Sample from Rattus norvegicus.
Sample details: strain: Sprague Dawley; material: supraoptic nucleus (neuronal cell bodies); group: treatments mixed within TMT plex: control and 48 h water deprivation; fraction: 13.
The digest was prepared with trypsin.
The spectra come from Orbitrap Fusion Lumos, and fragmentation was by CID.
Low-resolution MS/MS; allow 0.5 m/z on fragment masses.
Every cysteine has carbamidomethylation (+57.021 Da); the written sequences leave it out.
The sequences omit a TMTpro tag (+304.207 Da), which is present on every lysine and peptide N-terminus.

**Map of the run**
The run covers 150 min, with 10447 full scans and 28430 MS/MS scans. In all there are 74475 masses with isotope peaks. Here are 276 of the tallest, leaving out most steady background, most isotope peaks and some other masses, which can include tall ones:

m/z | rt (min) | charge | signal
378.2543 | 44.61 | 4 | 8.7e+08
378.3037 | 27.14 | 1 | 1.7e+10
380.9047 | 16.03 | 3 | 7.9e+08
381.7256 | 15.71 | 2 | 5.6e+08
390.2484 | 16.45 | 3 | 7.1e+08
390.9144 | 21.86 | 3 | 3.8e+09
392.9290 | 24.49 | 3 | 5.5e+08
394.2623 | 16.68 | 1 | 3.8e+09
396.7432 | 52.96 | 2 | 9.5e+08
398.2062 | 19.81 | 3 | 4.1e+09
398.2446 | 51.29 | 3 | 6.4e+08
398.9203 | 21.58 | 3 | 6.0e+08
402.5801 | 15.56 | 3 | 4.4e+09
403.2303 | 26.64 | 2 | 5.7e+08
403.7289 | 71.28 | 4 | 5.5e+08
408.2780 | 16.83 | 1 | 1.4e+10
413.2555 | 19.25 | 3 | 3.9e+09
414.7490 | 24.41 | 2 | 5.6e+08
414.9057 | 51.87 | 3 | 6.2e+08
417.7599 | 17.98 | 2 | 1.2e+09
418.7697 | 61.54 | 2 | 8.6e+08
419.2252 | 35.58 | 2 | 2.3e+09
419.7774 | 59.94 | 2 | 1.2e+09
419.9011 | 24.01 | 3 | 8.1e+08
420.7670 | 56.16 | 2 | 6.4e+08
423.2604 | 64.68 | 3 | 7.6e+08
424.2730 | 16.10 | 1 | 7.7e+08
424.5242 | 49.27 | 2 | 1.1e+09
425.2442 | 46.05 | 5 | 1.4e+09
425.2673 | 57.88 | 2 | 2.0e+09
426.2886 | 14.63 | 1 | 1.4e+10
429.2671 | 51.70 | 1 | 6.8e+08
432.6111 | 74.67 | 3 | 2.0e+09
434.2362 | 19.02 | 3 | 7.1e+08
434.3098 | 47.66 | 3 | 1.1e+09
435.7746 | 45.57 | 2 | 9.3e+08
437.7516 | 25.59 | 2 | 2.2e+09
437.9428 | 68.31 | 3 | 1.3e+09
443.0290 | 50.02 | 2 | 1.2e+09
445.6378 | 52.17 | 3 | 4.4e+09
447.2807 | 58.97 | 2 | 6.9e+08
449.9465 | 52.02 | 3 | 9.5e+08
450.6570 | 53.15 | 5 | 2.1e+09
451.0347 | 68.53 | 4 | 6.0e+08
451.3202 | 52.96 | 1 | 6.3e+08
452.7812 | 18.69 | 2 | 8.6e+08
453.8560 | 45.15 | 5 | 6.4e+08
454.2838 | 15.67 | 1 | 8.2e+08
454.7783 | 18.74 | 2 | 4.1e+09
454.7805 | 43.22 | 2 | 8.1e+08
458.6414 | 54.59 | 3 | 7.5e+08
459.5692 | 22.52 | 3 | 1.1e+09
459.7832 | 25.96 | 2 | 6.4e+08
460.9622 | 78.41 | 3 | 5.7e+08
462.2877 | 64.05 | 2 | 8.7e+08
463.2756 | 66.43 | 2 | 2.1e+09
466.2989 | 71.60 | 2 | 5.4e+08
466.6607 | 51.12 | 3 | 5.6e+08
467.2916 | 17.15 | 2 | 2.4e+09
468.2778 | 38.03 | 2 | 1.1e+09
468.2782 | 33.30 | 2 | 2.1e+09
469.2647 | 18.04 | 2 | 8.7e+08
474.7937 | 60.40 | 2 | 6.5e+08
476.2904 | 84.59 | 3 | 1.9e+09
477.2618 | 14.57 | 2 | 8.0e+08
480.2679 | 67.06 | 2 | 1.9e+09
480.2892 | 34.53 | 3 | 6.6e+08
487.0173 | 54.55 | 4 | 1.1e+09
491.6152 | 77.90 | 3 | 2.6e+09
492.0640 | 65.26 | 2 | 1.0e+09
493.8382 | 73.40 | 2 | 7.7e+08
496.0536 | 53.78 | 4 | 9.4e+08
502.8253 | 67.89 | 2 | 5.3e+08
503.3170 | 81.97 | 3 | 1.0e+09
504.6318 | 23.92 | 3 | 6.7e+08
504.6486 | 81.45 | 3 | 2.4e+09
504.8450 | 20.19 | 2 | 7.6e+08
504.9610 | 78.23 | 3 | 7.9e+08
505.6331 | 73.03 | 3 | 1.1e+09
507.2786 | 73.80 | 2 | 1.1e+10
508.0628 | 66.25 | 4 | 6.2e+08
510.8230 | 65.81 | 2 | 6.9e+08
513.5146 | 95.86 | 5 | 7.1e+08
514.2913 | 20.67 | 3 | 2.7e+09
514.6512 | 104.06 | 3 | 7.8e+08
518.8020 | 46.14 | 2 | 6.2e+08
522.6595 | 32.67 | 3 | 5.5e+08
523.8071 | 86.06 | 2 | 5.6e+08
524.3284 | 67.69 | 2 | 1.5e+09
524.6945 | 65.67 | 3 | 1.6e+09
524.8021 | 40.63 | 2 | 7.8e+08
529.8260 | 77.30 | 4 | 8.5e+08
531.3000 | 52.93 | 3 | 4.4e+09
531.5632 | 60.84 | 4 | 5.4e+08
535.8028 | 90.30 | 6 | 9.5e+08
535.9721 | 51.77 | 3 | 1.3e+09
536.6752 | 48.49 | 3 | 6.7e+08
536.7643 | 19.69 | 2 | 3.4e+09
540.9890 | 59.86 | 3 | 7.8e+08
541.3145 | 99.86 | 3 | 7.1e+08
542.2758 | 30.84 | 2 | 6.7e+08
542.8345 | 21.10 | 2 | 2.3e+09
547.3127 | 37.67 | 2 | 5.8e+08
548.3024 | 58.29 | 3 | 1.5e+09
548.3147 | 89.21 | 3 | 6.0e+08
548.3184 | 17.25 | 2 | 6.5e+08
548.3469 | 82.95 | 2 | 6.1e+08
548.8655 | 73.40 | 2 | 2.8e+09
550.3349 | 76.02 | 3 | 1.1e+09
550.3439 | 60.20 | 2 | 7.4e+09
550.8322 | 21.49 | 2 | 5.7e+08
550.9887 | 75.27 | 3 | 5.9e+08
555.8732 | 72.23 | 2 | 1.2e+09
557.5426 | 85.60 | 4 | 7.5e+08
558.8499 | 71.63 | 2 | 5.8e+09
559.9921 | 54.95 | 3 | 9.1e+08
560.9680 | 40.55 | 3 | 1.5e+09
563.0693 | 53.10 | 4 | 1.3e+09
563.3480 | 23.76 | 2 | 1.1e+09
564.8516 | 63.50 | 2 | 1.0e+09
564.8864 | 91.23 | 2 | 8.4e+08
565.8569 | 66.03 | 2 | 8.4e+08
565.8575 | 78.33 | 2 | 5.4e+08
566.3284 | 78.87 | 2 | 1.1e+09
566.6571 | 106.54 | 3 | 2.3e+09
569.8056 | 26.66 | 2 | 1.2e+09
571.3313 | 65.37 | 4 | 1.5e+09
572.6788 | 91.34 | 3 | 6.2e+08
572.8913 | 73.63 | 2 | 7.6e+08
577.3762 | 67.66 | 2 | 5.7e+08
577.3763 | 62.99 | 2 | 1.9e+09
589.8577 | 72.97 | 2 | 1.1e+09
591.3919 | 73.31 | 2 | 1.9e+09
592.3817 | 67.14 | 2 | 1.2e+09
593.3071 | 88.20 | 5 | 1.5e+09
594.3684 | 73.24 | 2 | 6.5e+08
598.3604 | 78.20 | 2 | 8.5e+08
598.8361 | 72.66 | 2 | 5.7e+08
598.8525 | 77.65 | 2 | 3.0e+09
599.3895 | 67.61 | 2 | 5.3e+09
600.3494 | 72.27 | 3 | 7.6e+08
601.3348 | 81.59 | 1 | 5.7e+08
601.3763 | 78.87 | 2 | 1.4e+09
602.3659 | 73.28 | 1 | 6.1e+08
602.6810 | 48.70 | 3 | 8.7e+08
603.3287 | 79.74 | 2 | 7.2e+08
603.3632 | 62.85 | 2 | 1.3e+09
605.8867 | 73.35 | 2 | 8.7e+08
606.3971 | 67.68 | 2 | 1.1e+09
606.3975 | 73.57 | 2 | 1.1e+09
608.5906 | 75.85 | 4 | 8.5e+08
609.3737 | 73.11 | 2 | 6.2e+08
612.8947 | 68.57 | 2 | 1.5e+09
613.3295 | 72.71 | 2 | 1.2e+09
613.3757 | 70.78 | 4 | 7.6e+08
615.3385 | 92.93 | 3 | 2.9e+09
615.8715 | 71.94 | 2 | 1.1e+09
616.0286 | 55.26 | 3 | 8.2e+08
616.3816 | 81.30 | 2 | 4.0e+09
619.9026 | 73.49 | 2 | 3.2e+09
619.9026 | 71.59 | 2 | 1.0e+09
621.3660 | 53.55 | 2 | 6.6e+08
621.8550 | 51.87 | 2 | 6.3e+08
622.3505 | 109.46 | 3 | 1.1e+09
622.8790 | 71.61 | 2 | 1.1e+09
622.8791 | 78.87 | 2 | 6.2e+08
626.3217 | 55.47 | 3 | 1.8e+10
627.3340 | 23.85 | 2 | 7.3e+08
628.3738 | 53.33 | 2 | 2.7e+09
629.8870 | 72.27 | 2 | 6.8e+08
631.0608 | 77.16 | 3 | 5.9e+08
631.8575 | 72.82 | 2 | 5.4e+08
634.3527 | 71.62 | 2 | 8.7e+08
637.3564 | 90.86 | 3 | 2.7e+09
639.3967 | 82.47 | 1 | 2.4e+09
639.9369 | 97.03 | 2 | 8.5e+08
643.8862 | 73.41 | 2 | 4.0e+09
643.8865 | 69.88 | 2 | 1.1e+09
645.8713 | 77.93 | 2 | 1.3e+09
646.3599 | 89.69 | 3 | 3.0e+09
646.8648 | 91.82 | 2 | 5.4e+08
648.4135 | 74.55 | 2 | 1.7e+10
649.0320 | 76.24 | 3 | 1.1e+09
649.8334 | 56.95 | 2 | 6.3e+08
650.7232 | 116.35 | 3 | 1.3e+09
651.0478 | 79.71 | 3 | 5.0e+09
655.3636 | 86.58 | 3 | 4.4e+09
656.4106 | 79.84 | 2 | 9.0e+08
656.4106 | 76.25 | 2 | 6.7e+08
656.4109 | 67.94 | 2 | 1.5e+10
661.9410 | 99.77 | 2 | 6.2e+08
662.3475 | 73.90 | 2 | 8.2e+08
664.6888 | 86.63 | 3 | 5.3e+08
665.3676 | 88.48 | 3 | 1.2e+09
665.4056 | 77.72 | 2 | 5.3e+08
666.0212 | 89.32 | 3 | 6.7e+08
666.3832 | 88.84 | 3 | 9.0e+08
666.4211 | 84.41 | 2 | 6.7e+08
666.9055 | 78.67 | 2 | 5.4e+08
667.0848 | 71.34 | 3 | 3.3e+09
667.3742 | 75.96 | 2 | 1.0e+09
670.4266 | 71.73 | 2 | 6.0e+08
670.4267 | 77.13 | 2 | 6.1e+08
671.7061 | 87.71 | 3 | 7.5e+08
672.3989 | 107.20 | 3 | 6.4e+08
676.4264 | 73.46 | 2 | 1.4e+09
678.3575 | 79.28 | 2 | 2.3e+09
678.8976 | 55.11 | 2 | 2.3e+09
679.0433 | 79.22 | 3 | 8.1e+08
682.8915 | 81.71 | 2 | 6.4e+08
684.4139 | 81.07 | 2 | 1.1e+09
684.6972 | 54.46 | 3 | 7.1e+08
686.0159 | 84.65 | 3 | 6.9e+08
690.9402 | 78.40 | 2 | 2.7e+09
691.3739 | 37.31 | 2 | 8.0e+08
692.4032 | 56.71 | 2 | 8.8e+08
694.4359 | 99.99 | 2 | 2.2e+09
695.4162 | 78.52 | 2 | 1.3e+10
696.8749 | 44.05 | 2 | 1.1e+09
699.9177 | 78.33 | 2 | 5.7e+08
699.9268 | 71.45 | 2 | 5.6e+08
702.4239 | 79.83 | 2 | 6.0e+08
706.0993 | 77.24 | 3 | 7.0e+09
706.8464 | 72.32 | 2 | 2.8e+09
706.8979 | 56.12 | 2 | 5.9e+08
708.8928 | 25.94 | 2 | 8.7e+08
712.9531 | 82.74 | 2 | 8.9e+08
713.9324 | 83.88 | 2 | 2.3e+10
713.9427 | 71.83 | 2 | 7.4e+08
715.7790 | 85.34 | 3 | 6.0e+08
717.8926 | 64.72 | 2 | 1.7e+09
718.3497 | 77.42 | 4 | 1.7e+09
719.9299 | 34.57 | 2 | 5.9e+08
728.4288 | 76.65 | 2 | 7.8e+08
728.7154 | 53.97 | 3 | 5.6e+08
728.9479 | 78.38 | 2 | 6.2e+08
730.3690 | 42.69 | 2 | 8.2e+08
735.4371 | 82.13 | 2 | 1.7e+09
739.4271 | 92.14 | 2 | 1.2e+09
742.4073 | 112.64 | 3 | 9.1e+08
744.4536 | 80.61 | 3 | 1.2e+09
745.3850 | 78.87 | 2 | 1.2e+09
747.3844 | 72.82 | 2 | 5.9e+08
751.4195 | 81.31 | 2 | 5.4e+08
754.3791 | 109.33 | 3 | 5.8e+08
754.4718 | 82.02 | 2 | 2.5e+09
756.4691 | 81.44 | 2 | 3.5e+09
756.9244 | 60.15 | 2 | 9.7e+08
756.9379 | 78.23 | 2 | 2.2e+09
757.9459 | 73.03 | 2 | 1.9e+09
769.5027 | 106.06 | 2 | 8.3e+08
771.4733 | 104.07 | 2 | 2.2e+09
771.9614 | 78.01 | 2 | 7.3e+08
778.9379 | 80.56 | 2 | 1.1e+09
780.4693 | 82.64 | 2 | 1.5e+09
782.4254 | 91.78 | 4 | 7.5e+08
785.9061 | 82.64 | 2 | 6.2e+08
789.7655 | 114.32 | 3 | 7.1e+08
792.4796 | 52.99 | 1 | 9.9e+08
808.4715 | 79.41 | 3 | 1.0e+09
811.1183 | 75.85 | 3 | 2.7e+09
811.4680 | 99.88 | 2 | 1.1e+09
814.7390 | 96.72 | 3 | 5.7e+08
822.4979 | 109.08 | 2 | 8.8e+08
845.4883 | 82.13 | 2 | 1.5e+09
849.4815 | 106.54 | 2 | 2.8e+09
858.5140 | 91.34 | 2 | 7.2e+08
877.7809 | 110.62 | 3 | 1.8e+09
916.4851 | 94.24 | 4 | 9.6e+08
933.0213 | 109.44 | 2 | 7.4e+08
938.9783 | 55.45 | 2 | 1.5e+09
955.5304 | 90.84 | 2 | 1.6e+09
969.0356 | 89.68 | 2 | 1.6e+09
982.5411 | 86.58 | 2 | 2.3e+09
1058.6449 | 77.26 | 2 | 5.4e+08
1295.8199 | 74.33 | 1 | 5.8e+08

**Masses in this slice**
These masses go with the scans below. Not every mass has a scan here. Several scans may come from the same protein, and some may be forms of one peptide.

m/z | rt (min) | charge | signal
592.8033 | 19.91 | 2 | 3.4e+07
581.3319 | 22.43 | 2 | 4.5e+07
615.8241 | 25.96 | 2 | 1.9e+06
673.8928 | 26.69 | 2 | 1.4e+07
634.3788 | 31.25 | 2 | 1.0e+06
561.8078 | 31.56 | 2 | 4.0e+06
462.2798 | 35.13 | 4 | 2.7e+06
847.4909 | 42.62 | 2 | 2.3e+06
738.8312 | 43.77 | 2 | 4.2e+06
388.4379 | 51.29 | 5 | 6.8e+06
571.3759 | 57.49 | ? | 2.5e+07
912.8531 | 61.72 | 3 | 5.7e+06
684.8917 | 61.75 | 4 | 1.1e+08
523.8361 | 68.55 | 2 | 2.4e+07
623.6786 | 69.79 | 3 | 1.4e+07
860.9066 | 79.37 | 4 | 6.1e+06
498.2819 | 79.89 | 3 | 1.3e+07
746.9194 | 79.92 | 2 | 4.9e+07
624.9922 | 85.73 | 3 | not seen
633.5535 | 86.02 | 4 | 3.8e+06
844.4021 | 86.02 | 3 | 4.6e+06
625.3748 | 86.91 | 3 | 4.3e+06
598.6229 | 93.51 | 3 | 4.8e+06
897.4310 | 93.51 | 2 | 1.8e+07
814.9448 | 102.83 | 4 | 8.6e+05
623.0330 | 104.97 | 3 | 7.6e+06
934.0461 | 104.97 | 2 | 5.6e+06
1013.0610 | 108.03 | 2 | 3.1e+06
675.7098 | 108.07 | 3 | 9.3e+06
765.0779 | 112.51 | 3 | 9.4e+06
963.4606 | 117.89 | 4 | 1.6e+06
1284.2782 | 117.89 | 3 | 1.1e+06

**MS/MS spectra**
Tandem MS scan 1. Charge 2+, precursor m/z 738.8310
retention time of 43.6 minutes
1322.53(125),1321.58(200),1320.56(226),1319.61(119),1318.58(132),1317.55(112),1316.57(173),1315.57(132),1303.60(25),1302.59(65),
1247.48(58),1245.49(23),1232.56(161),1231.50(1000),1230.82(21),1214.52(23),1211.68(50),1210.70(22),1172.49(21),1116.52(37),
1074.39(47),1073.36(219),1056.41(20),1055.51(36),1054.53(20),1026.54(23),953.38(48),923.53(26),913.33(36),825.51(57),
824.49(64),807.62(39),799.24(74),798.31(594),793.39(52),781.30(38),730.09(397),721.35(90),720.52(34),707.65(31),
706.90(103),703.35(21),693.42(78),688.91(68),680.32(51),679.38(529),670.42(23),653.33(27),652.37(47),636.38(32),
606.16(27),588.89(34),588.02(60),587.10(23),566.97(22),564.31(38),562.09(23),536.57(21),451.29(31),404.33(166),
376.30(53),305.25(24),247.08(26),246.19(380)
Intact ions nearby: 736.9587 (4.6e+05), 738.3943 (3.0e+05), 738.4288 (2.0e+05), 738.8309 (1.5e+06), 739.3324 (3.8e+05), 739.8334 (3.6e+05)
Peak annotations:
- 246.19: y2
- 798.31: y6
- 913.33: y7
- 1073.36: y8
- 404.33: b1
- 564.31: b2
- 679.38: b3
- 793.39: b4
- 953.38: b5
- 1116.52: b6
- 1231.50: b7
- 1302.59: b8
- 781.30: y6-NH3
- 1214.52: b7-NH3
- 376.30: a1
- 730.09: prec-H2O++
- 680.32: b3 isotope
- 799.24: y6 isotope
- 1074.39: y8 isotope
- 1232.56: b7 isotope
- 1303.60: b8 isotope
Call: VCDNCYDAR (prob. 99%)
Protein: Zinc finger FYVE domain-containing protein 1 (Zfyve1, D4A3T4)

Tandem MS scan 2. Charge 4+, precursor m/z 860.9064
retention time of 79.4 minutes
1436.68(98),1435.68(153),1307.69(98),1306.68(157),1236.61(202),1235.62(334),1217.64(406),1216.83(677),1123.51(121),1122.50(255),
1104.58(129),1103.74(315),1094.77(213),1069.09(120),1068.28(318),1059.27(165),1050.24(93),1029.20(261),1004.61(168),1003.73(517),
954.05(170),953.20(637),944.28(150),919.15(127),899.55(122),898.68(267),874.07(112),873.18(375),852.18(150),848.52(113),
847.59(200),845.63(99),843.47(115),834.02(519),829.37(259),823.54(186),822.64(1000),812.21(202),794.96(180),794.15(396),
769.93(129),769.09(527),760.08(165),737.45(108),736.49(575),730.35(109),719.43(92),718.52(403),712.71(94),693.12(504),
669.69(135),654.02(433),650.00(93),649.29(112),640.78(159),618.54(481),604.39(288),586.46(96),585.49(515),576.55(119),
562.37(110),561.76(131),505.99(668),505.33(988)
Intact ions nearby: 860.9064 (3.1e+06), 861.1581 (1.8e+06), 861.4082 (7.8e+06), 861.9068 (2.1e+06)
Peak annotations:
- 585.49: y7++
- 693.12: y9++
- 794.15: y11++
- 822.64: y12++
- 873.18: y13++
- 953.20: y14++
- 1003.73: y15++
- 669.69: y15+++
- 1068.28: y16++
- 712.71: y16+++
- 1103.74: y17++
- 505.33: b2
- 604.39: b3
- 718.52: b4
- 847.59: b5
- 1122.50: b7
- 1235.62: b8
- 1306.68: b9
- 1435.68: b10
- 1029.20: b16++
- 1216.83: b19++
- 919.15: b14-H2O++
- 736.49: y10++ or y17+++
- 719.43: b4 isotope
- 848.52: b5 isotope
- 1123.51: b7 isotope
- 1236.61: b8 isotope
- 1307.69: b9 isotope
- 1436.68: b10 isotope
Call: EAVNECDIAETCTGDSSQCPPNLHK (prob. 99%)
Protein: ADAM metallopeptidase domain 11 (Adam11, D4A6U1)

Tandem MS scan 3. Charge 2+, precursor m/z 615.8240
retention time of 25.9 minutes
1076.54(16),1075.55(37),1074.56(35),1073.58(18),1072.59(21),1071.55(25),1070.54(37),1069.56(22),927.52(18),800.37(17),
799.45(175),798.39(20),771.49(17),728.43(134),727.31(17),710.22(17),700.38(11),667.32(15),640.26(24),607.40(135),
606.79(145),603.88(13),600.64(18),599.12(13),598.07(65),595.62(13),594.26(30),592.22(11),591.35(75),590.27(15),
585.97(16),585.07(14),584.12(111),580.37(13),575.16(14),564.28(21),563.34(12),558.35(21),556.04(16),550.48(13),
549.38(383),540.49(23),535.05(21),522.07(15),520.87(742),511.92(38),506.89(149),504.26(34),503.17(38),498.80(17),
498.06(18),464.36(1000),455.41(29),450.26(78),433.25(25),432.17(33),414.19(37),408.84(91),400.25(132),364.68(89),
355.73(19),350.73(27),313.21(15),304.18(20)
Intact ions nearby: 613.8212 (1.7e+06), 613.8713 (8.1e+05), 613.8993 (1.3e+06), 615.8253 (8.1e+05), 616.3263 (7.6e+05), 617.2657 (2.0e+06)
Peak annotations:
- 304.18: y3
- 432.17: y4
- 503.17: y5
- 640.26: y6
- 798.39: y8
- 433.25: b1
- 504.26: b2
- 591.35: b3
- 728.43: b4
- 799.45: b5
- 464.36: b6++
- 520.87: b7++
- 549.38: b8++
- 414.19: y4-H2O
- 1069.56: a8
- 606.79: prec-H2O++
- 592.22: b3 isotope
- 800.37: b5 isotope
Call: QASHAQLGD (prob. 99%)
Protein: Neurofilament medium polypeptide (Nefm, P12839)

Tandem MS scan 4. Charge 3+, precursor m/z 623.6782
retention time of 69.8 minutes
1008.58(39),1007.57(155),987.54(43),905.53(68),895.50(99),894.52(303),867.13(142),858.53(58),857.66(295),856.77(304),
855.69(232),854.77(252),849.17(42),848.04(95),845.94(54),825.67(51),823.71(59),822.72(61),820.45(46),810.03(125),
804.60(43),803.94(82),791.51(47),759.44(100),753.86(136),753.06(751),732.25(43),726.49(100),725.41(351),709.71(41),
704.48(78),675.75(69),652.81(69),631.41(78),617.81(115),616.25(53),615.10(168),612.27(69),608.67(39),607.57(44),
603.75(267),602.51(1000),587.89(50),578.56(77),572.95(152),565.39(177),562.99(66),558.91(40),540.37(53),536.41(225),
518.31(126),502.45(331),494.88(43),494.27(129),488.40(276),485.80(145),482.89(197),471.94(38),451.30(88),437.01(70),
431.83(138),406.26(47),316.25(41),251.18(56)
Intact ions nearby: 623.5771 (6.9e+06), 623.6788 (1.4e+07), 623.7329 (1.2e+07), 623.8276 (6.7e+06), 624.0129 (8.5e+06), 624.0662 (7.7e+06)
Peak annotations:
- 451.30: y1
- 565.39: y2
- 725.41: y3
- 431.83: y4++
- 488.40: y5++
- 406.26: b1
- 894.52: b5
- 1007.57: b6
- 572.95: b7++
- 652.81: b8++
- 617.81: prec-H2O+++
- 726.49: y3 isotope
- 895.50: b5 isotope
- 1008.58: b6 isotope
Call: TPIYDLHCNK (prob. 99%)
Protein: BCAS3 microtubule associated cell migration factor (Bcas3, A0A8I6GK77)

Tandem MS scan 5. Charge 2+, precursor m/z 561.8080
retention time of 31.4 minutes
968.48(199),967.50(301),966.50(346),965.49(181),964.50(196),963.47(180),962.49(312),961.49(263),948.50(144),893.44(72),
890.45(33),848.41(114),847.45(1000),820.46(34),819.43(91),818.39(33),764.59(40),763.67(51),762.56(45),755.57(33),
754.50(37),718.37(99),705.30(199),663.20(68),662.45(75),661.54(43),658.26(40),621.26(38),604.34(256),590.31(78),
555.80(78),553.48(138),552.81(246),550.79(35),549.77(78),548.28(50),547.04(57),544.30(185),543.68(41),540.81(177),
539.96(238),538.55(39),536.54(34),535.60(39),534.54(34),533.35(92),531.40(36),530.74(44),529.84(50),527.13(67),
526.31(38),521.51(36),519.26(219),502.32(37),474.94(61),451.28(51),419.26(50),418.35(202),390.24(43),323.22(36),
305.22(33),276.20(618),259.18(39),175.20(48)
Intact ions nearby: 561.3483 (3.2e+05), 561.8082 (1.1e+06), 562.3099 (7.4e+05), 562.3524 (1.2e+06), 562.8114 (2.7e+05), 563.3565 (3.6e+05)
Peak annotations:
- 175.20: y1
- 276.20: y2
- 519.26: y4
- 705.30: y6
- 418.35: b1
- 604.34: b3
- 718.37: b4
- 847.45: b5
- 948.50: b6
- 259.18: y2-NH3
- 502.32: y4-NH3
- 390.24: a1
- 819.43: a5
- 552.81: prec-H2O++
- 419.26: b1 isotope
- 848.41: b5 isotope
Call: LGENETR (prob. 75%)
Protein: Mitochondrial glutathione transporter SLC25A40 (Slc25a40, Q498U3), if the peptide is right

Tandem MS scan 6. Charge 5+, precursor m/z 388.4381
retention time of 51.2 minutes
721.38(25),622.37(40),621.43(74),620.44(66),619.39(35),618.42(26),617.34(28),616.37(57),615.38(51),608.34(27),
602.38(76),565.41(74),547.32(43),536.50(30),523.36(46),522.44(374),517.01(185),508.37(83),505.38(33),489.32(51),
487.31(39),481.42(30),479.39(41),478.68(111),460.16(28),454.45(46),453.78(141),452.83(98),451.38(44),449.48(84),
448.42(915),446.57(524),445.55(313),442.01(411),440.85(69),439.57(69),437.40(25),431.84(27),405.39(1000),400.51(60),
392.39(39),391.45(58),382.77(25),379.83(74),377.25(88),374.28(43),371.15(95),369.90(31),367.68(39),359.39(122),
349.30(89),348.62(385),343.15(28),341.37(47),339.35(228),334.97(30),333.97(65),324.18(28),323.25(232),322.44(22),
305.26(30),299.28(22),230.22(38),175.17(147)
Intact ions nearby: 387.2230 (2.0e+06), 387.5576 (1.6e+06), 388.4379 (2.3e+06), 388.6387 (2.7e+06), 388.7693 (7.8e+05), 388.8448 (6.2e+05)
Peak annotations: none
Call: unidentified

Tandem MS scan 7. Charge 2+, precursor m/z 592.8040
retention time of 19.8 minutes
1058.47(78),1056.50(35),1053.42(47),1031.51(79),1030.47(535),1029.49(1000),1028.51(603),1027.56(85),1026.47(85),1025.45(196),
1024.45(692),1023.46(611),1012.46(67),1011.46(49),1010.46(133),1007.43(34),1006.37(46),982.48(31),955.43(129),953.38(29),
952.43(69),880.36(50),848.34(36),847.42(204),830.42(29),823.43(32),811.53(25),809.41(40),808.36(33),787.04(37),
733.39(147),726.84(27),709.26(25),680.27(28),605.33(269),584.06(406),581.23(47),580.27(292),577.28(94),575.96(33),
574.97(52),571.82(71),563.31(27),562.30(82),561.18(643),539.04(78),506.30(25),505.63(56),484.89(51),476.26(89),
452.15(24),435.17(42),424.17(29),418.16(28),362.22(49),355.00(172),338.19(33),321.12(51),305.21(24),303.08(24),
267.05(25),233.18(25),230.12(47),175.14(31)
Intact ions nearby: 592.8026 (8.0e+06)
Peak annotations:
- 175.14: y1
- 338.19: y2
- 452.15: y3
- 580.27: y4
- 709.26: y5
- 355.00: y5++
- 823.43: y6
- 362.22: b1
- 476.26: b2
- 605.33: b3
- 733.39: b4
- 847.42: b5
- 1010.46: b6
- 321.12: y2-NH3
- 435.17: y3-NH3
- 830.42: b5-NH3
- 577.28: a3
- 982.48: a6
- 584.06: prec-H2O++
- 581.23: y4 isotope
- 848.34: b5 isotope
- 1011.46: b6 isotope
Call: GNEQNYR (prob. 99%)
Protein: a variant or close relative of Class I histocompatibility antigen, Non-RT1.A alpha-1 chain (RT1-Aw2, P15978)

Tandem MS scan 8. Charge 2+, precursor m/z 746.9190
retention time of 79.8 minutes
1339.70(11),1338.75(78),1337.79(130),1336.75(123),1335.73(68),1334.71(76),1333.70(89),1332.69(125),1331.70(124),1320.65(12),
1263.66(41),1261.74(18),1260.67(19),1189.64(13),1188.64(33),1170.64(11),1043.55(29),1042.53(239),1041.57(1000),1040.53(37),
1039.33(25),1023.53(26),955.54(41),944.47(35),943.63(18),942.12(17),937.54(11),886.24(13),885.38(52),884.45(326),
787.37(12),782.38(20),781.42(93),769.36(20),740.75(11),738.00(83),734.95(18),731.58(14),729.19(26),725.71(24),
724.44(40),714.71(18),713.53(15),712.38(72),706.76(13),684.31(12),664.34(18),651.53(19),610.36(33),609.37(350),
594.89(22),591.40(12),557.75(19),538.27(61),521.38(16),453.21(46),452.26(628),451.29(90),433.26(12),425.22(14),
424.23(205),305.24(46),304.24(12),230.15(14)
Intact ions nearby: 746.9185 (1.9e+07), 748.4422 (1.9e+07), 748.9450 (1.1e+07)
Peak annotations:
- 451.29: y1
- 538.27: y2
- 609.37: y3
- 724.44: y4
- 781.42: y5
- 944.47: y6
- 1041.57: y7
- 452.26: b1
- 712.38: b3
- 769.36: b4
- 884.45: b5
- 955.54: b6
- 1042.53: b7
- 1023.53: y7-H2O
- 424.23: a1
- 738.00: prec-H2O++
- 453.21: b1 isotope
- 610.36: y3 isotope
- 713.53: b3 isotope
- 782.38: y5 isotope
- 885.38: b5 isotope
- 1043.55: b7 isotope
Call: FPYGDASK (prob. 99%)
Protein: Neuron-specific calcium-binding protein hippocalcin (Hpca, P84076) (or a close relative)

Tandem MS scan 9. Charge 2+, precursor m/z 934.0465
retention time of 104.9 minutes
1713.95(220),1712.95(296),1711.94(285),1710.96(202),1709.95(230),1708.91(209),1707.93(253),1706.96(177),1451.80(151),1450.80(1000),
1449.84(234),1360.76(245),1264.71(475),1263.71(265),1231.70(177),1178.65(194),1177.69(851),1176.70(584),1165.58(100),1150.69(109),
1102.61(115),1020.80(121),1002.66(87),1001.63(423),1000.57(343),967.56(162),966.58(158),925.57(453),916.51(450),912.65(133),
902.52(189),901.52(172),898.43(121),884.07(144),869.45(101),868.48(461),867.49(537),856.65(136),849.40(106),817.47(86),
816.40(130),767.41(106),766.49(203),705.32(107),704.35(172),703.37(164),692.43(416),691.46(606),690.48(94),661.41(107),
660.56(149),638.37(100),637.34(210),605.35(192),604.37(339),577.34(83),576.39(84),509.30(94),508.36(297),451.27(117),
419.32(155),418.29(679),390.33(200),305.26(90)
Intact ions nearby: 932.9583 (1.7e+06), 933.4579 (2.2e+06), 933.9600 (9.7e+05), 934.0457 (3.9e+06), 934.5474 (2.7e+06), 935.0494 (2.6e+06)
Peak annotations:
- 451.27: y1
- 508.36: y2
- 637.34: y3
- 766.49: y4
- 867.49: y5
- 966.58: y6
- 1176.70: y8
- 1263.71: y9
- 1449.84: y10
- 418.29: b1
- 604.37: b2
- 691.46: b3
- 901.52: b5
- 1000.57: b6
- 390.33: a1
- 576.39: a2
- 419.32: b1 isotope
- 509.30: y2 isotope
- 638.37: y3 isotope
- 767.41: y4 isotope
Call: IWSPLVTEEGK (prob. 99%)
Protein: PDZ and LIM domain protein 1 (Pdlim1, P52944)

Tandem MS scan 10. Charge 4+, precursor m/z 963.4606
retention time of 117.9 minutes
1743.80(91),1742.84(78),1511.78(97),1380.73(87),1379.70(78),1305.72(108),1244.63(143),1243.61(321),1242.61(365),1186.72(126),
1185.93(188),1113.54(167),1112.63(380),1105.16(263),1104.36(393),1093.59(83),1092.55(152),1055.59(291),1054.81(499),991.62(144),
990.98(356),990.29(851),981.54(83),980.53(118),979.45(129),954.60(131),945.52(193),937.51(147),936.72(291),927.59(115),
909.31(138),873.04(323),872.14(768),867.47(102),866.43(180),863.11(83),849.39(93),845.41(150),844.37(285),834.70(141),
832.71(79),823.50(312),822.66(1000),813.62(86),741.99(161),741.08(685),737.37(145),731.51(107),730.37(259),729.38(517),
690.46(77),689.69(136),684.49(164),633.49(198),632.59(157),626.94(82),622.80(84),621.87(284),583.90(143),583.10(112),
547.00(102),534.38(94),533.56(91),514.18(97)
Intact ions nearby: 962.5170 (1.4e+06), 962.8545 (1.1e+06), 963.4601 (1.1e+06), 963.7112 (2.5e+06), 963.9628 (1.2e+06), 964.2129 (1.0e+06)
Peak annotations:
- 729.38: y6
- 844.37: y7
- 1242.61: y11
- 621.87: y11++
- 990.29: y19++
- 1054.81: y20++
- 1104.36: y21++
- 1185.93: y22++
- 979.45: b7
- 1092.55: b8
- 684.49: b10++
- 741.08: b11++
- 822.66: b12++
- 1742.84: b13
- 872.14: b13++
- 737.37: a5
- 730.37: y6 isotope
- 845.41: y7 isotope
- 1093.59: b8 isotope
- 1243.61: y11 isotope
- 1743.80: b13 isotope
Call: DSNSGDVLCDLYVEPEASPAALPATEDPPCLSR picked at isotope +1 (prob. 90%)
Protein: APC membrane recruitment protein 2 (Amer2, A0A0G2JWK6)

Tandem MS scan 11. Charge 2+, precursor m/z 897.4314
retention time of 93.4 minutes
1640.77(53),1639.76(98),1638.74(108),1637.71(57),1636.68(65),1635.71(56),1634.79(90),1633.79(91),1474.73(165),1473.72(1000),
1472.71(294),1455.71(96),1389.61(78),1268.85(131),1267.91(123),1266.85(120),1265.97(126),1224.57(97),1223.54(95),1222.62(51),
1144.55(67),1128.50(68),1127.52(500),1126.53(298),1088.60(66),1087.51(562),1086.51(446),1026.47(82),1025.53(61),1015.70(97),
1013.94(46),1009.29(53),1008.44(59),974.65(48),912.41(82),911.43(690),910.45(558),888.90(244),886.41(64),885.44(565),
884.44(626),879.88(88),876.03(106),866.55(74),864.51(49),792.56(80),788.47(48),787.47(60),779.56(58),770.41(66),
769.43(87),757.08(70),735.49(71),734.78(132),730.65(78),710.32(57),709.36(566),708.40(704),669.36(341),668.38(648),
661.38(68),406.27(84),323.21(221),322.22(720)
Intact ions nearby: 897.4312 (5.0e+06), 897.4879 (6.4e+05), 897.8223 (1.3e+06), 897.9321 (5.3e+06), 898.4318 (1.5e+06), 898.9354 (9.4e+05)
Peak annotations:
- 322.22: y2
- 708.40: y6
- 910.45: y8
- 1025.53: y9
- 1126.53: y10
- 406.27: b1
- 668.38: b3
- 769.43: b4
- 884.44: b5
- 1086.51: b7
- 1472.71: b11
- 1008.44: y9-NH3
- 1223.54: y11-H2O
- 1224.57: y11-NH3
- 866.55: b5-H2O
- 1455.71: b11-NH3
- 669.36: b3 isotope
Call: TFDTN(deam)SDGTIDFR (prob. 99%)
Protein: Neuron-specific calcium-binding protein hippocalcin (Hpca, P84076) (or a close relative)

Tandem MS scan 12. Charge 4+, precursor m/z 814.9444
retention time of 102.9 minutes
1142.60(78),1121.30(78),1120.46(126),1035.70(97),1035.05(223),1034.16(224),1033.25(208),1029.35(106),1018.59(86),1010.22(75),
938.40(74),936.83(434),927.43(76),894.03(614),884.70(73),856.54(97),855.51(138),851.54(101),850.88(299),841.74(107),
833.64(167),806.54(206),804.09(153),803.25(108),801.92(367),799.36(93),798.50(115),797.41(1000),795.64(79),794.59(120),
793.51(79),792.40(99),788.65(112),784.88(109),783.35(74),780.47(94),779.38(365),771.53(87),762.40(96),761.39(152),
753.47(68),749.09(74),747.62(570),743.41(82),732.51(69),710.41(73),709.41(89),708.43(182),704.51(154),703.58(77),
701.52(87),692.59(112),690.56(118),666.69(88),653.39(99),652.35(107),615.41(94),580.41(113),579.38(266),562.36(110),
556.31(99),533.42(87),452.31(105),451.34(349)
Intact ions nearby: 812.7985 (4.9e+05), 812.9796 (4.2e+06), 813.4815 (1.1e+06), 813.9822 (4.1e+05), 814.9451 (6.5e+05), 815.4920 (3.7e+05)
Peak annotations:
- 451.34: y1
- 579.38: y2
- 708.43: y3
- 855.51: y4
- 1018.59: y5
- 806.54: b4
- 533.42: b6++
- 833.64: b9++
- 1120.46: b14++
- 562.36: y2-NH3
- 704.51: y8++ or b13+++
- 452.31: y1 isotope
- 580.41: y2 isotope
- 709.41: y3 isotope
- 856.54: y4 isotope
Call: RDETMQPAKPSFLEYFEQK (prob. 99%)
Protein: non-specific serine/threonine protein kinase (Stk4, A0A8I5Y708)

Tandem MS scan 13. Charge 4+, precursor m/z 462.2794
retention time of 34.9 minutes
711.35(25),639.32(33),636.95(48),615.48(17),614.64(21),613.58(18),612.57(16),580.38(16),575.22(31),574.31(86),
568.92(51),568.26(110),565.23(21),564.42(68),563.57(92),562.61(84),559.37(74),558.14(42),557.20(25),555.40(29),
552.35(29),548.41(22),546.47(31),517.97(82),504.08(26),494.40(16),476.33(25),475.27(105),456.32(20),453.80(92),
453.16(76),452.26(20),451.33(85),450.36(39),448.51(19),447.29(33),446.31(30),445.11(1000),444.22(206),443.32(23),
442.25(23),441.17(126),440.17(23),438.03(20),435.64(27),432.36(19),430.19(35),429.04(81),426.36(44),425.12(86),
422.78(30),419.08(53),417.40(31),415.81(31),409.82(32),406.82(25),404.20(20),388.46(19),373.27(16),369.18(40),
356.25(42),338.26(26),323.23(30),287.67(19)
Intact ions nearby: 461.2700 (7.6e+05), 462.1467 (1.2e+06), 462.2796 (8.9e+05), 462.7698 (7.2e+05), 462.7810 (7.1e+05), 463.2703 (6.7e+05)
Peak annotations:
- 475.27: y3
- 574.31: y4
- 711.35: y5
- 517.97: b4++
- 568.26: b5++
- 425.12: b6+++
- 476.33: y3 isotope
- 575.22: y4 isotope
Call: KPTVTHVHYR (prob. 99%)
Protein: LRRGT00013 (Lpgat1l1, Q6TXI6)

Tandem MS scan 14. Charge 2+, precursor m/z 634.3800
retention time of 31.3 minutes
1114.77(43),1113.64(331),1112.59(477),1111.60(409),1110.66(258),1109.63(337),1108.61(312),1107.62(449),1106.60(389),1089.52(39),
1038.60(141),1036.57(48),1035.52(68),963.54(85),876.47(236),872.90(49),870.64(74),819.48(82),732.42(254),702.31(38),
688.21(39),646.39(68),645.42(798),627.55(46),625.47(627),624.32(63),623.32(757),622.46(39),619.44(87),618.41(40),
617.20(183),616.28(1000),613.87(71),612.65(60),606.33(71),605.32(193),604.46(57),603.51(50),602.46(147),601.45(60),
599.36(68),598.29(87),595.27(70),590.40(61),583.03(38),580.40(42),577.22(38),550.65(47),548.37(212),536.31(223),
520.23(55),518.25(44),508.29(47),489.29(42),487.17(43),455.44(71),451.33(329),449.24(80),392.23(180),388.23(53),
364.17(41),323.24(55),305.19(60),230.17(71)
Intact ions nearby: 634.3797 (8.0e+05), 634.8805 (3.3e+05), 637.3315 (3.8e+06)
Peak annotations:
- 451.33: y1
- 548.37: y2
- 645.42: y3
- 732.42: y4
- 819.48: y5
- 876.47: y6
- 392.23: b1
- 449.24: b2
- 536.31: b3
- 623.32: b4
- 518.25: b3-H2O
- 605.32: b4-H2O
- 702.31: b5-H2O
- 364.17: a1
- 508.29: a3
- 625.47: prec-H2O++
- 606.33: b4-H2O isotope
- 624.32: b4 isotope
- 646.39: y3 isotope
Call: SGSSPPK (prob. 99%)
Protein: Serine/arginine repetitive matrix 2 (Srrm2, A0A8I6A2Y2)

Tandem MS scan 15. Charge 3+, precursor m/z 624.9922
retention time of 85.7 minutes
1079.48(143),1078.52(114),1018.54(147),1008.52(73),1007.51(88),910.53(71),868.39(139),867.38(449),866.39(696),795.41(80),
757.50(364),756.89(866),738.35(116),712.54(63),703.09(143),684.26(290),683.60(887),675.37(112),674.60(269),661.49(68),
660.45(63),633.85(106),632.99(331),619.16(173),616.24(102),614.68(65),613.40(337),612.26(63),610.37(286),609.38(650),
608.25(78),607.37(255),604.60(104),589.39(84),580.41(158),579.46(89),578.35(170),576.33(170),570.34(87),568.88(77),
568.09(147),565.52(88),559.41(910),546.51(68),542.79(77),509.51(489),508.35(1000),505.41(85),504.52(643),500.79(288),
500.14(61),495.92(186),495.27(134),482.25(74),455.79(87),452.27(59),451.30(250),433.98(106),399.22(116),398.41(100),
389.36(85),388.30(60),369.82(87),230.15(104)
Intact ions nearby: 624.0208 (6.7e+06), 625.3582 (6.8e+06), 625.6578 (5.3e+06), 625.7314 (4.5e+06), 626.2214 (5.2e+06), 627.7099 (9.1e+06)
Peak annotations:
- 451.30: y1
- 508.35: y2
- 609.38: y3
- 795.41: y4
- 398.41: y4++
- 910.53: y5
- 455.79: y5++
- 1007.51: y6
- 504.52: y6++
- 578.35: b2
- 738.35: b3
- 866.39: b4
- 482.25: b5++
- 1078.52: b6
- 632.99: b7++
- 683.60: b8++
- 495.27: y6-H2O++
- 559.41: y7-H2O++
- 619.16: prec-H2O+++
- 452.27: y1 isotope
- 610.37: y3 isotope
- 867.38: b4 isotope
Call: CICQPDWTGK (prob. 99%)
Protein: ADAM metallopeptidase domain 11 (Adam11, D4A6U1)

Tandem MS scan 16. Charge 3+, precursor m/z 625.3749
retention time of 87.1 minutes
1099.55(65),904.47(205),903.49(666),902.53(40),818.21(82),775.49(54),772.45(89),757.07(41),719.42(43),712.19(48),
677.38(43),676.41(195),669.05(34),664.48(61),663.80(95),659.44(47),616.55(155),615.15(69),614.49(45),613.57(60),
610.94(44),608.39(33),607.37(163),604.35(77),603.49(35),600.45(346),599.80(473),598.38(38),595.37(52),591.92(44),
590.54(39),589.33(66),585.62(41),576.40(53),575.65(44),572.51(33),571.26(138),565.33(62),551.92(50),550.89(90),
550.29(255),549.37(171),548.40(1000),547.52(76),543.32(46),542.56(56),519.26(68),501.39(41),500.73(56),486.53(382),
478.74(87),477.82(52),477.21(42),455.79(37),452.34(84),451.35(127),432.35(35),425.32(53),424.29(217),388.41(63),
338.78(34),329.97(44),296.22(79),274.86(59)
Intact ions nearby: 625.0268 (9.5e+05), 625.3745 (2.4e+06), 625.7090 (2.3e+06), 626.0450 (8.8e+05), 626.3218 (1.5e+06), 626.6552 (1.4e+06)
Peak annotations:
- 451.35: y1
- 548.40: y2
- 676.41: y3
- 775.49: y4
- 486.53: y6++
- 604.35: b3
- 772.45: b5
- 903.49: b6
- 500.73: b7++
- 1099.55: b8
- 550.29: b8++
- 599.80: b9++
- 663.80: b10++
- 659.44: y3-NH3
- 576.40: a3
- 549.37: y2 isotope
- 677.38: y3 isotope
- 904.47: b6 isotope
Call: AVEPAMPVVQPK (prob. 99%)
Protein: Coiled-coil and C2 domain-containing protein 1A (Cc2d1a, Q66HA5)

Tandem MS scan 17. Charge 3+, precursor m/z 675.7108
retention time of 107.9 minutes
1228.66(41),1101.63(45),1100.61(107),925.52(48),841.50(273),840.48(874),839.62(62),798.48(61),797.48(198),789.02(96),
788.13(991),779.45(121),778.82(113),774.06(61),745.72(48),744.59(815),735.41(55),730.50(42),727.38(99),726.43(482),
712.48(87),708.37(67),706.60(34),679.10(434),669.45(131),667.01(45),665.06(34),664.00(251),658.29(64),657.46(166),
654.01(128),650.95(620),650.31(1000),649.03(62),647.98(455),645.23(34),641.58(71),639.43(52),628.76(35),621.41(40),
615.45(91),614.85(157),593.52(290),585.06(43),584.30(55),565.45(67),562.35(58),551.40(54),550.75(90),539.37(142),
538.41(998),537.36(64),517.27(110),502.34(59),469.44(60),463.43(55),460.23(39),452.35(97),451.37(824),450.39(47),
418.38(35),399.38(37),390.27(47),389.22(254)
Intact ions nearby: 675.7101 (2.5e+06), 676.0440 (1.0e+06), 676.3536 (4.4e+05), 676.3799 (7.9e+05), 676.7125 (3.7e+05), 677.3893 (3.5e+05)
Peak annotations:
- 451.37: y1
- 538.41: y2
- 669.45: y3
- 726.43: y4
- 797.48: y5
- 399.38: y5++
- 925.52: y6
- 463.43: y6++
- 593.52: y8++
- 657.46: y9++
- 418.38: b1
- 565.45: b2
- 712.48: b3
- 840.48: b4
- 1100.61: b6
- 550.75: b6++
- 1228.66: b7
- 614.85: b7++
- 650.31: b8++
- 679.10: b9++
- 744.59: b10++
- 788.13: b11++
- 708.37: y4-H2O
- 735.41: b10-H2O++
- 537.36: a2
- 452.35: y1 isotope
- 539.37: y2 isotope
- 727.38: y4 isotope
- 798.48: y5 isotope
- 841.50: b4 isotope
- 1101.63: b6 isotope
Call: LFFQPYQAGMSK (prob. 99%)
Protein: Ubiquitin-like modifier-activating enzyme 5 (Uba5, Q5M7A4)

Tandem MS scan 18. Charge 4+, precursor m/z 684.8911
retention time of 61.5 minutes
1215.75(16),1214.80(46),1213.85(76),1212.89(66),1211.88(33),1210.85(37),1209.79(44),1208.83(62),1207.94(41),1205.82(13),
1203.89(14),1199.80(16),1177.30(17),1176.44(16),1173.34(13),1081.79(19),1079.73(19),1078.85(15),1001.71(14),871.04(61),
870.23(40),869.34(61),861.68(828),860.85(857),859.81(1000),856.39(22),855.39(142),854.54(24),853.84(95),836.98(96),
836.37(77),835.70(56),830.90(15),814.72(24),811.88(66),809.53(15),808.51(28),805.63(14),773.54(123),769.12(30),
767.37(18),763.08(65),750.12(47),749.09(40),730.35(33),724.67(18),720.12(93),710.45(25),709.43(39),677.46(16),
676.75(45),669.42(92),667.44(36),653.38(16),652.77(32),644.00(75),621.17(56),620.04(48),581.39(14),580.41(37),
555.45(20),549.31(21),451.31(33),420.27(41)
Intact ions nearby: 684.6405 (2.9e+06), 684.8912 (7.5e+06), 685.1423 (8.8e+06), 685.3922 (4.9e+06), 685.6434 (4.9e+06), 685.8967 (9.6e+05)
Peak annotations:
- 451.31: y1
- 580.41: y2
- 709.43: y3
- 808.51: y4
- 750.12: y7++
- 814.72: y8++
- 773.54: y11+++
- 420.27: b1
- 549.31: b2
- 749.09: b7++
- 720.12: b10+++
- 581.39: y2 isotope
- 809.53: y4 isotope
Call: DEQKEEEKVEEK (prob. 90%)
Protein: Neurofilament medium polypeptide (Nefm, P12839)

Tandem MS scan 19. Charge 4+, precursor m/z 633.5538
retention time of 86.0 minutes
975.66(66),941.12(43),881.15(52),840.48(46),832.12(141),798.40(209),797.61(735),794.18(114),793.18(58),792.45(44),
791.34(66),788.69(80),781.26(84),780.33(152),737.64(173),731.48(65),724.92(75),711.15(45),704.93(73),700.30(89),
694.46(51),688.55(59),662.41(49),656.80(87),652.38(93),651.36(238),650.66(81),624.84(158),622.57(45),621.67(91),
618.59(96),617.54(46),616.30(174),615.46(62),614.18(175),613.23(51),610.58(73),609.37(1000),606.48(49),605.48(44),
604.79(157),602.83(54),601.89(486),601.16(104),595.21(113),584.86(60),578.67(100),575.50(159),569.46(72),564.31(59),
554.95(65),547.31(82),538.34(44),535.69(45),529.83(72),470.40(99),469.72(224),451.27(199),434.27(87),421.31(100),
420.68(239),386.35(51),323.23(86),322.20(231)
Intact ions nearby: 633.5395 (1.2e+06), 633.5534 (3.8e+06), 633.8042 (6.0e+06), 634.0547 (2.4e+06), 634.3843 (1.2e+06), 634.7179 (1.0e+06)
Peak annotations:
- 322.20: y2
- 451.27: y3
- 564.31: y4
- 651.36: y5
- 780.33: y6
- 797.61: y13++
- 881.15: y14++
- 434.27: b1
- 547.31: b2
- 737.64: b16+++
- 832.12: y14-H3PO4++
- 616.30: b3-H2O
- 840.48: b5-H3PO4
- 420.68: b5-H3PO4++
- 606.48: a3
- 469.72: b5++ or b6-H3PO4++
- 700.30: y11++ or y17+++
- 609.37: prec-H3PO4++++
- 652.38: y5 isotope
- 781.26: y6 isotope
Call: ELSHS(ph)PPRDNSFESLEFR (prob. 90%)
Protein: Serine/arginine repetitive matrix 2 (Srrm2, A0A8I6A2Y2)

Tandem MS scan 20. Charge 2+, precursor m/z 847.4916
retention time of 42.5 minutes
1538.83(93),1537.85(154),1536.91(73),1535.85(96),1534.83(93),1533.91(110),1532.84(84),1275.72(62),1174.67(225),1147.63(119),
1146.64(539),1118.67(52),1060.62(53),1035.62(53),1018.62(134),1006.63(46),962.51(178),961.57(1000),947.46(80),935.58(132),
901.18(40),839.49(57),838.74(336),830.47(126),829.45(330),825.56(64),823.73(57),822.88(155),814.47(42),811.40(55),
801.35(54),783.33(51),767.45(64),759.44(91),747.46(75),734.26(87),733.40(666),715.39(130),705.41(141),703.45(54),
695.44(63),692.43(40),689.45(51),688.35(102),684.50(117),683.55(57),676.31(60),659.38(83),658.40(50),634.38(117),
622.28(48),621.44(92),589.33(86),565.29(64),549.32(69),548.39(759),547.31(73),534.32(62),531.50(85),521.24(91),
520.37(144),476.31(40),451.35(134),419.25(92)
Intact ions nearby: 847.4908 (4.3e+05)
Peak annotations:
- 451.35: y1
- 548.39: y2
- 676.31: y3
- 747.46: y4
- 935.58: y6
- 1006.63: y7
- 1174.67: y9
- 1275.72: y10
- 419.25: b1
- 520.37: b2
- 688.35: b4
- 759.44: b5
- 947.46: b7
- 1018.62: b8
- 1146.64: b9
- 658.40: y3-H2O
- 659.38: y3-NH3
- 1060.62: y8-NH3
- 829.45: b6-NH3
- 589.33: a3
- 1118.67: a9
- 838.74: prec-H2O++
- 549.32: y2 isotope
- 689.45: b4 isotope
- 830.47: b6-NH3 isotope
- 1147.63: b9 isotope
Call: NTPAASTAQPK (prob. 99%)
Protein: Coiled-coil and C2 domain-containing protein 1A (Cc2d1a, Q66HA5)

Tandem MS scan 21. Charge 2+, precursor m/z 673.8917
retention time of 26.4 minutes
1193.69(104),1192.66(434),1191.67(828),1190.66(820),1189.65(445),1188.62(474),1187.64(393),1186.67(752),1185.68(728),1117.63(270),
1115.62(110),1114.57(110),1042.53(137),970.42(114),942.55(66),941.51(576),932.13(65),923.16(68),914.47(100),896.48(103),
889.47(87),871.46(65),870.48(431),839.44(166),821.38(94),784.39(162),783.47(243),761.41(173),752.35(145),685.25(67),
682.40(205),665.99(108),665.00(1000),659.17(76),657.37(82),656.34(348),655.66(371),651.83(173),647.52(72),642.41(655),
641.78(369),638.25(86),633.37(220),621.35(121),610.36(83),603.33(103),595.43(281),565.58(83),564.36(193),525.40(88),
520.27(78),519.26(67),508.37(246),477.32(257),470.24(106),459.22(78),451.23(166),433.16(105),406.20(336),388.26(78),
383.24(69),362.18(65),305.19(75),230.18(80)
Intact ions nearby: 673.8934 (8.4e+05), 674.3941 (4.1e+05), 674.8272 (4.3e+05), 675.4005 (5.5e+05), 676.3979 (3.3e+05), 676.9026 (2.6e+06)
Peak annotations:
- 451.23: y1
- 508.37: y2
- 595.43: y3
- 682.40: y4
- 783.47: y5
- 870.48: y6
- 941.51: y7
- 406.20: b1
- 477.32: b2
- 564.36: b3
- 752.35: b5
- 839.44: b6
- 896.48: b7
- 383.24: y5-H2O++
- 459.22: b2-H2O
- 647.52: b4-H2O
- 821.38: b6-H2O
- 665.00: prec-H2O++
- 871.46: y6 isotope
- 942.55: y7 isotope
Call: TASTSSGK (prob. 99%)
Protein: G protein-regulated inducer of neurite outgrowth 1 (Gprin1, A0A8I6AJM0)

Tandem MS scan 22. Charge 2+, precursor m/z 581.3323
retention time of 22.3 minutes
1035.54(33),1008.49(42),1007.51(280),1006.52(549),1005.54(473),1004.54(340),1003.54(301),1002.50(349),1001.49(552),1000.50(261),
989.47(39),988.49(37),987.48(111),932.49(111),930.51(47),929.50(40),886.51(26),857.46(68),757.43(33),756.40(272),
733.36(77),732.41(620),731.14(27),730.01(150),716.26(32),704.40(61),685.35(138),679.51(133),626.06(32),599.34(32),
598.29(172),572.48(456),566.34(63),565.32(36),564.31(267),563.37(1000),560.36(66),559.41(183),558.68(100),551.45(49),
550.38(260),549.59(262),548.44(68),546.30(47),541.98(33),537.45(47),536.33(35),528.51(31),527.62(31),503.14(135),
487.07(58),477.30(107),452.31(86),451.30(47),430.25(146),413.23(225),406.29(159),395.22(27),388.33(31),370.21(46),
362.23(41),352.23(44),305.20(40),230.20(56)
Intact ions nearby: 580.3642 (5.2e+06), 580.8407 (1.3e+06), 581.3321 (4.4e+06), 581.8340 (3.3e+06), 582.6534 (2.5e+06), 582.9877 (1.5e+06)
Peak annotations:
- 430.25: y4
- 598.29: y6
- 685.35: y7
- 756.40: y8
- 406.29: b1
- 477.30: b2
- 564.31: b3
- 732.41: b5
- 886.51: b7
- 987.48: b8
- 413.23: y4-NH3
- 546.30: b3-H2O
- 536.33: a3
- 704.40: a5
- 572.48: prec-H2O++
- 565.32: b3 isotope
- 599.34: y6 isotope
- 733.36: b5 isotope
- 757.43: y8 isotope
- 988.49: b8 isotope
Call: TASPAPGTR (prob. 99%)
Protein: PDZ and LIM domain protein 1 (Pdlim1, P52944)

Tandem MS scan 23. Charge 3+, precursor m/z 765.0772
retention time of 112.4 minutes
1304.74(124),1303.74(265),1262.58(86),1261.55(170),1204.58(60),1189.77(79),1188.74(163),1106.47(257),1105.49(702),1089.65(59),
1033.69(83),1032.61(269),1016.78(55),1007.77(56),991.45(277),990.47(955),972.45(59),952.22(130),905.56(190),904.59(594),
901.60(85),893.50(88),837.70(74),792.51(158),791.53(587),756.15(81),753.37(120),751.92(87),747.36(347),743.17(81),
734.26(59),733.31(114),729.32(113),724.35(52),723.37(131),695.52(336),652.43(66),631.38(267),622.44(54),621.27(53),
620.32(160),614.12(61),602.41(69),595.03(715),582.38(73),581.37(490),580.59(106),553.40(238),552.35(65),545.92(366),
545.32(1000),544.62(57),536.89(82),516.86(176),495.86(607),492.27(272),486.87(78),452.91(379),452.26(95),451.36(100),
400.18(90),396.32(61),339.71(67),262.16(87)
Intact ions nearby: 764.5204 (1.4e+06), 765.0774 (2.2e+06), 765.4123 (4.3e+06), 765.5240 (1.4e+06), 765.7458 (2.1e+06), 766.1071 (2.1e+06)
Peak annotations:
- 262.16: y2
- 492.27: y4
- 620.32: y5
- 733.31: y6
- 893.50: y7
- 990.47: y8
- 495.86: y8++
- 1105.49: y9
- 1204.58: y10
- 1261.55: y11
- 631.38: y11++
- 695.52: y12++
- 751.92: y13++
- 581.37: b2
- 339.71: b3++
- 791.53: b4
- 396.32: b4++
- 904.59: b5
- 452.91: b5++
- 1032.61: b6
- 516.86: b6++
- 1089.65: b7
- 1188.74: b8
- 595.03: b8++
- 1303.74: b9
- 652.43: b9++
- 837.70: b12++
- 901.60: b13++
- 952.22: b14++
- 1016.78: b15++
- 602.41: y5-H2O
- 972.45: y8-H2O
- 486.87: y8-H2O++
- 622.44: y11-H2O++
- 1007.77: b15-H2O++
- 553.40: a2 or y9++
- 582.38: b2 isotope
- 621.27: y5 isotope
- 734.26: y6 isotope
- 792.51: b4 isotope
- 905.56: b5 isotope
- 991.45: y8 isotope
- 1033.69: b6 isotope
- 1106.47: y9 isotope
- 1189.77: b8 isotope
- 1262.58: y11 isotope
- 1304.74: b9 isotope
Call: YIPLIQGVDPCLQTESR (prob. 99%)
Protein: Disco-interacting protein 2 homolog A (Dip2a, F1LZ43)

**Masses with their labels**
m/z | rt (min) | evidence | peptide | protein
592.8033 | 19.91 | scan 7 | GNEQNYR | a variant or close relative of RT1-Aw2
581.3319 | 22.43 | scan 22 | TASPAPGTR | Pdlim1
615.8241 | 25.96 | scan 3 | QASHAQLGD | Nefm
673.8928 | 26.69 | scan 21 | TASTSSGK | Gprin1
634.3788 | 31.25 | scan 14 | SGSSPPK | Srrm2
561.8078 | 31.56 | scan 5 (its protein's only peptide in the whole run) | LGENETR (uncertain) | Slc25a40, if the peptide is right (rests on one peptide)
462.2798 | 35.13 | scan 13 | KPTVTHVHYR | Lpgat1l1
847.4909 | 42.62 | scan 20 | NTPAASTAQPK | Cc2d1a
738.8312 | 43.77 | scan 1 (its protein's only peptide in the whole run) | VCDNCYDAR | Zfyve1 (rests on one peptide)
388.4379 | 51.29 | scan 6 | unknown | -
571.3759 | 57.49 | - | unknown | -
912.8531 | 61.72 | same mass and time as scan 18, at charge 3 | DEQKEEEKVEEK | Nefm
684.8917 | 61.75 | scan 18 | DEQKEEEKVEEK | Nefm
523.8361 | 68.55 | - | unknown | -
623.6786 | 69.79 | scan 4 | TPIYDLHCNK | Bcas3
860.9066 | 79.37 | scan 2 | EAVNECDIAETCTGDSSQCPPNLHK | Adam11
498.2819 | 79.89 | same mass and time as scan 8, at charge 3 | FPYGDASK | Hpca (or a close relative)
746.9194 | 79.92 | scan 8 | FPYGDASK | Hpca (or a close relative)
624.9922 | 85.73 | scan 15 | CICQPDWTGK | Adam11
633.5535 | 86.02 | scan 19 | ELSHS(ph)PPRDNSFESLEFR | Srrm2
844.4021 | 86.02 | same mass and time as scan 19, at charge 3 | ELSHS(ph)PPRDNSFESLEFR | Srrm2
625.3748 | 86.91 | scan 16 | AVEPAMPVVQPK | Cc2d1a
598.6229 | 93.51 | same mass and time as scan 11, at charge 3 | TFDTN(deam)SDGTIDFR | Hpca (or a close relative)
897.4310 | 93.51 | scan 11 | TFDTN(deam)SDGTIDFR | Hpca (or a close relative)
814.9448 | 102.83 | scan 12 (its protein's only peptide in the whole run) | RDETMQPAKPSFLEYFEQK | Stk4 (rests on one peptide)
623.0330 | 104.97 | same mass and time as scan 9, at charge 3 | IWSPLVTEEGK | Pdlim1
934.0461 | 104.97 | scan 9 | IWSPLVTEEGK | Pdlim1
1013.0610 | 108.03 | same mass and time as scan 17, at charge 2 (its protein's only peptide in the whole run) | LFFQPYQAGMSK | Uba5 (rests on one peptide)
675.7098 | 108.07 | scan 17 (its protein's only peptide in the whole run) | LFFQPYQAGMSK | Uba5 (rests on one peptide)
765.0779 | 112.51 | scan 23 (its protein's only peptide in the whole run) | YIPLIQGVDPCLQTESR | Dip2a (rests on one peptide)
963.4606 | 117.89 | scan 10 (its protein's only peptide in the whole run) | DSNSGDVLCDLYVEPEASPAALPATEDPPCLSR picked at isotope +1 | Amer2 (rests on one peptide)
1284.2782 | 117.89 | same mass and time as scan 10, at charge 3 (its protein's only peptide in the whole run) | DSNSGDVLCDLYVEPEASPAALPATEDPPCLSR picked at isotope +1 | Amer2 (rests on one peptide)

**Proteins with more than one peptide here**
- Scans 2 and 15: 2 peptides of ADAM metallopeptidase domain 11 (Adam11, D4A6U1). These scans cover residues 470-494 and 663-672 of its 794 residues.
- Scans 3 and 18: 2 peptides of Neurofilament medium polypeptide (Nefm, P12839). These scans cover residues 139-147 and 625-636 of its 846 residues.
- Scans 8 and 11: 2 peptides of Neuron-specific calcium-binding protein hippocalcin (Hpca, P84076). These scans cover residues 56-63 and 71-83 of its 193 residues. Each could also come from a close relative.
- Scans 9 and 22: 2 peptides of PDZ and LIM domain protein 1 (Pdlim1, P52944). These scans cover residues 88-98 and 128-136 of its 327 residues.
- Scans 14 and 19: 2 peptides of Serine/arginine repetitive matrix 2 (Srrm2, A0A8I6A2Y2). These scans cover residues 793-799 and 1276-1293 of its 2707 residues.
- Scans 16 and 20: 2 peptides of Coiled-coil and C2 domain-containing protein 1A (Cc2d1a, Q66HA5). These scans cover residues 115-126 and 445-455 of its 941 residues.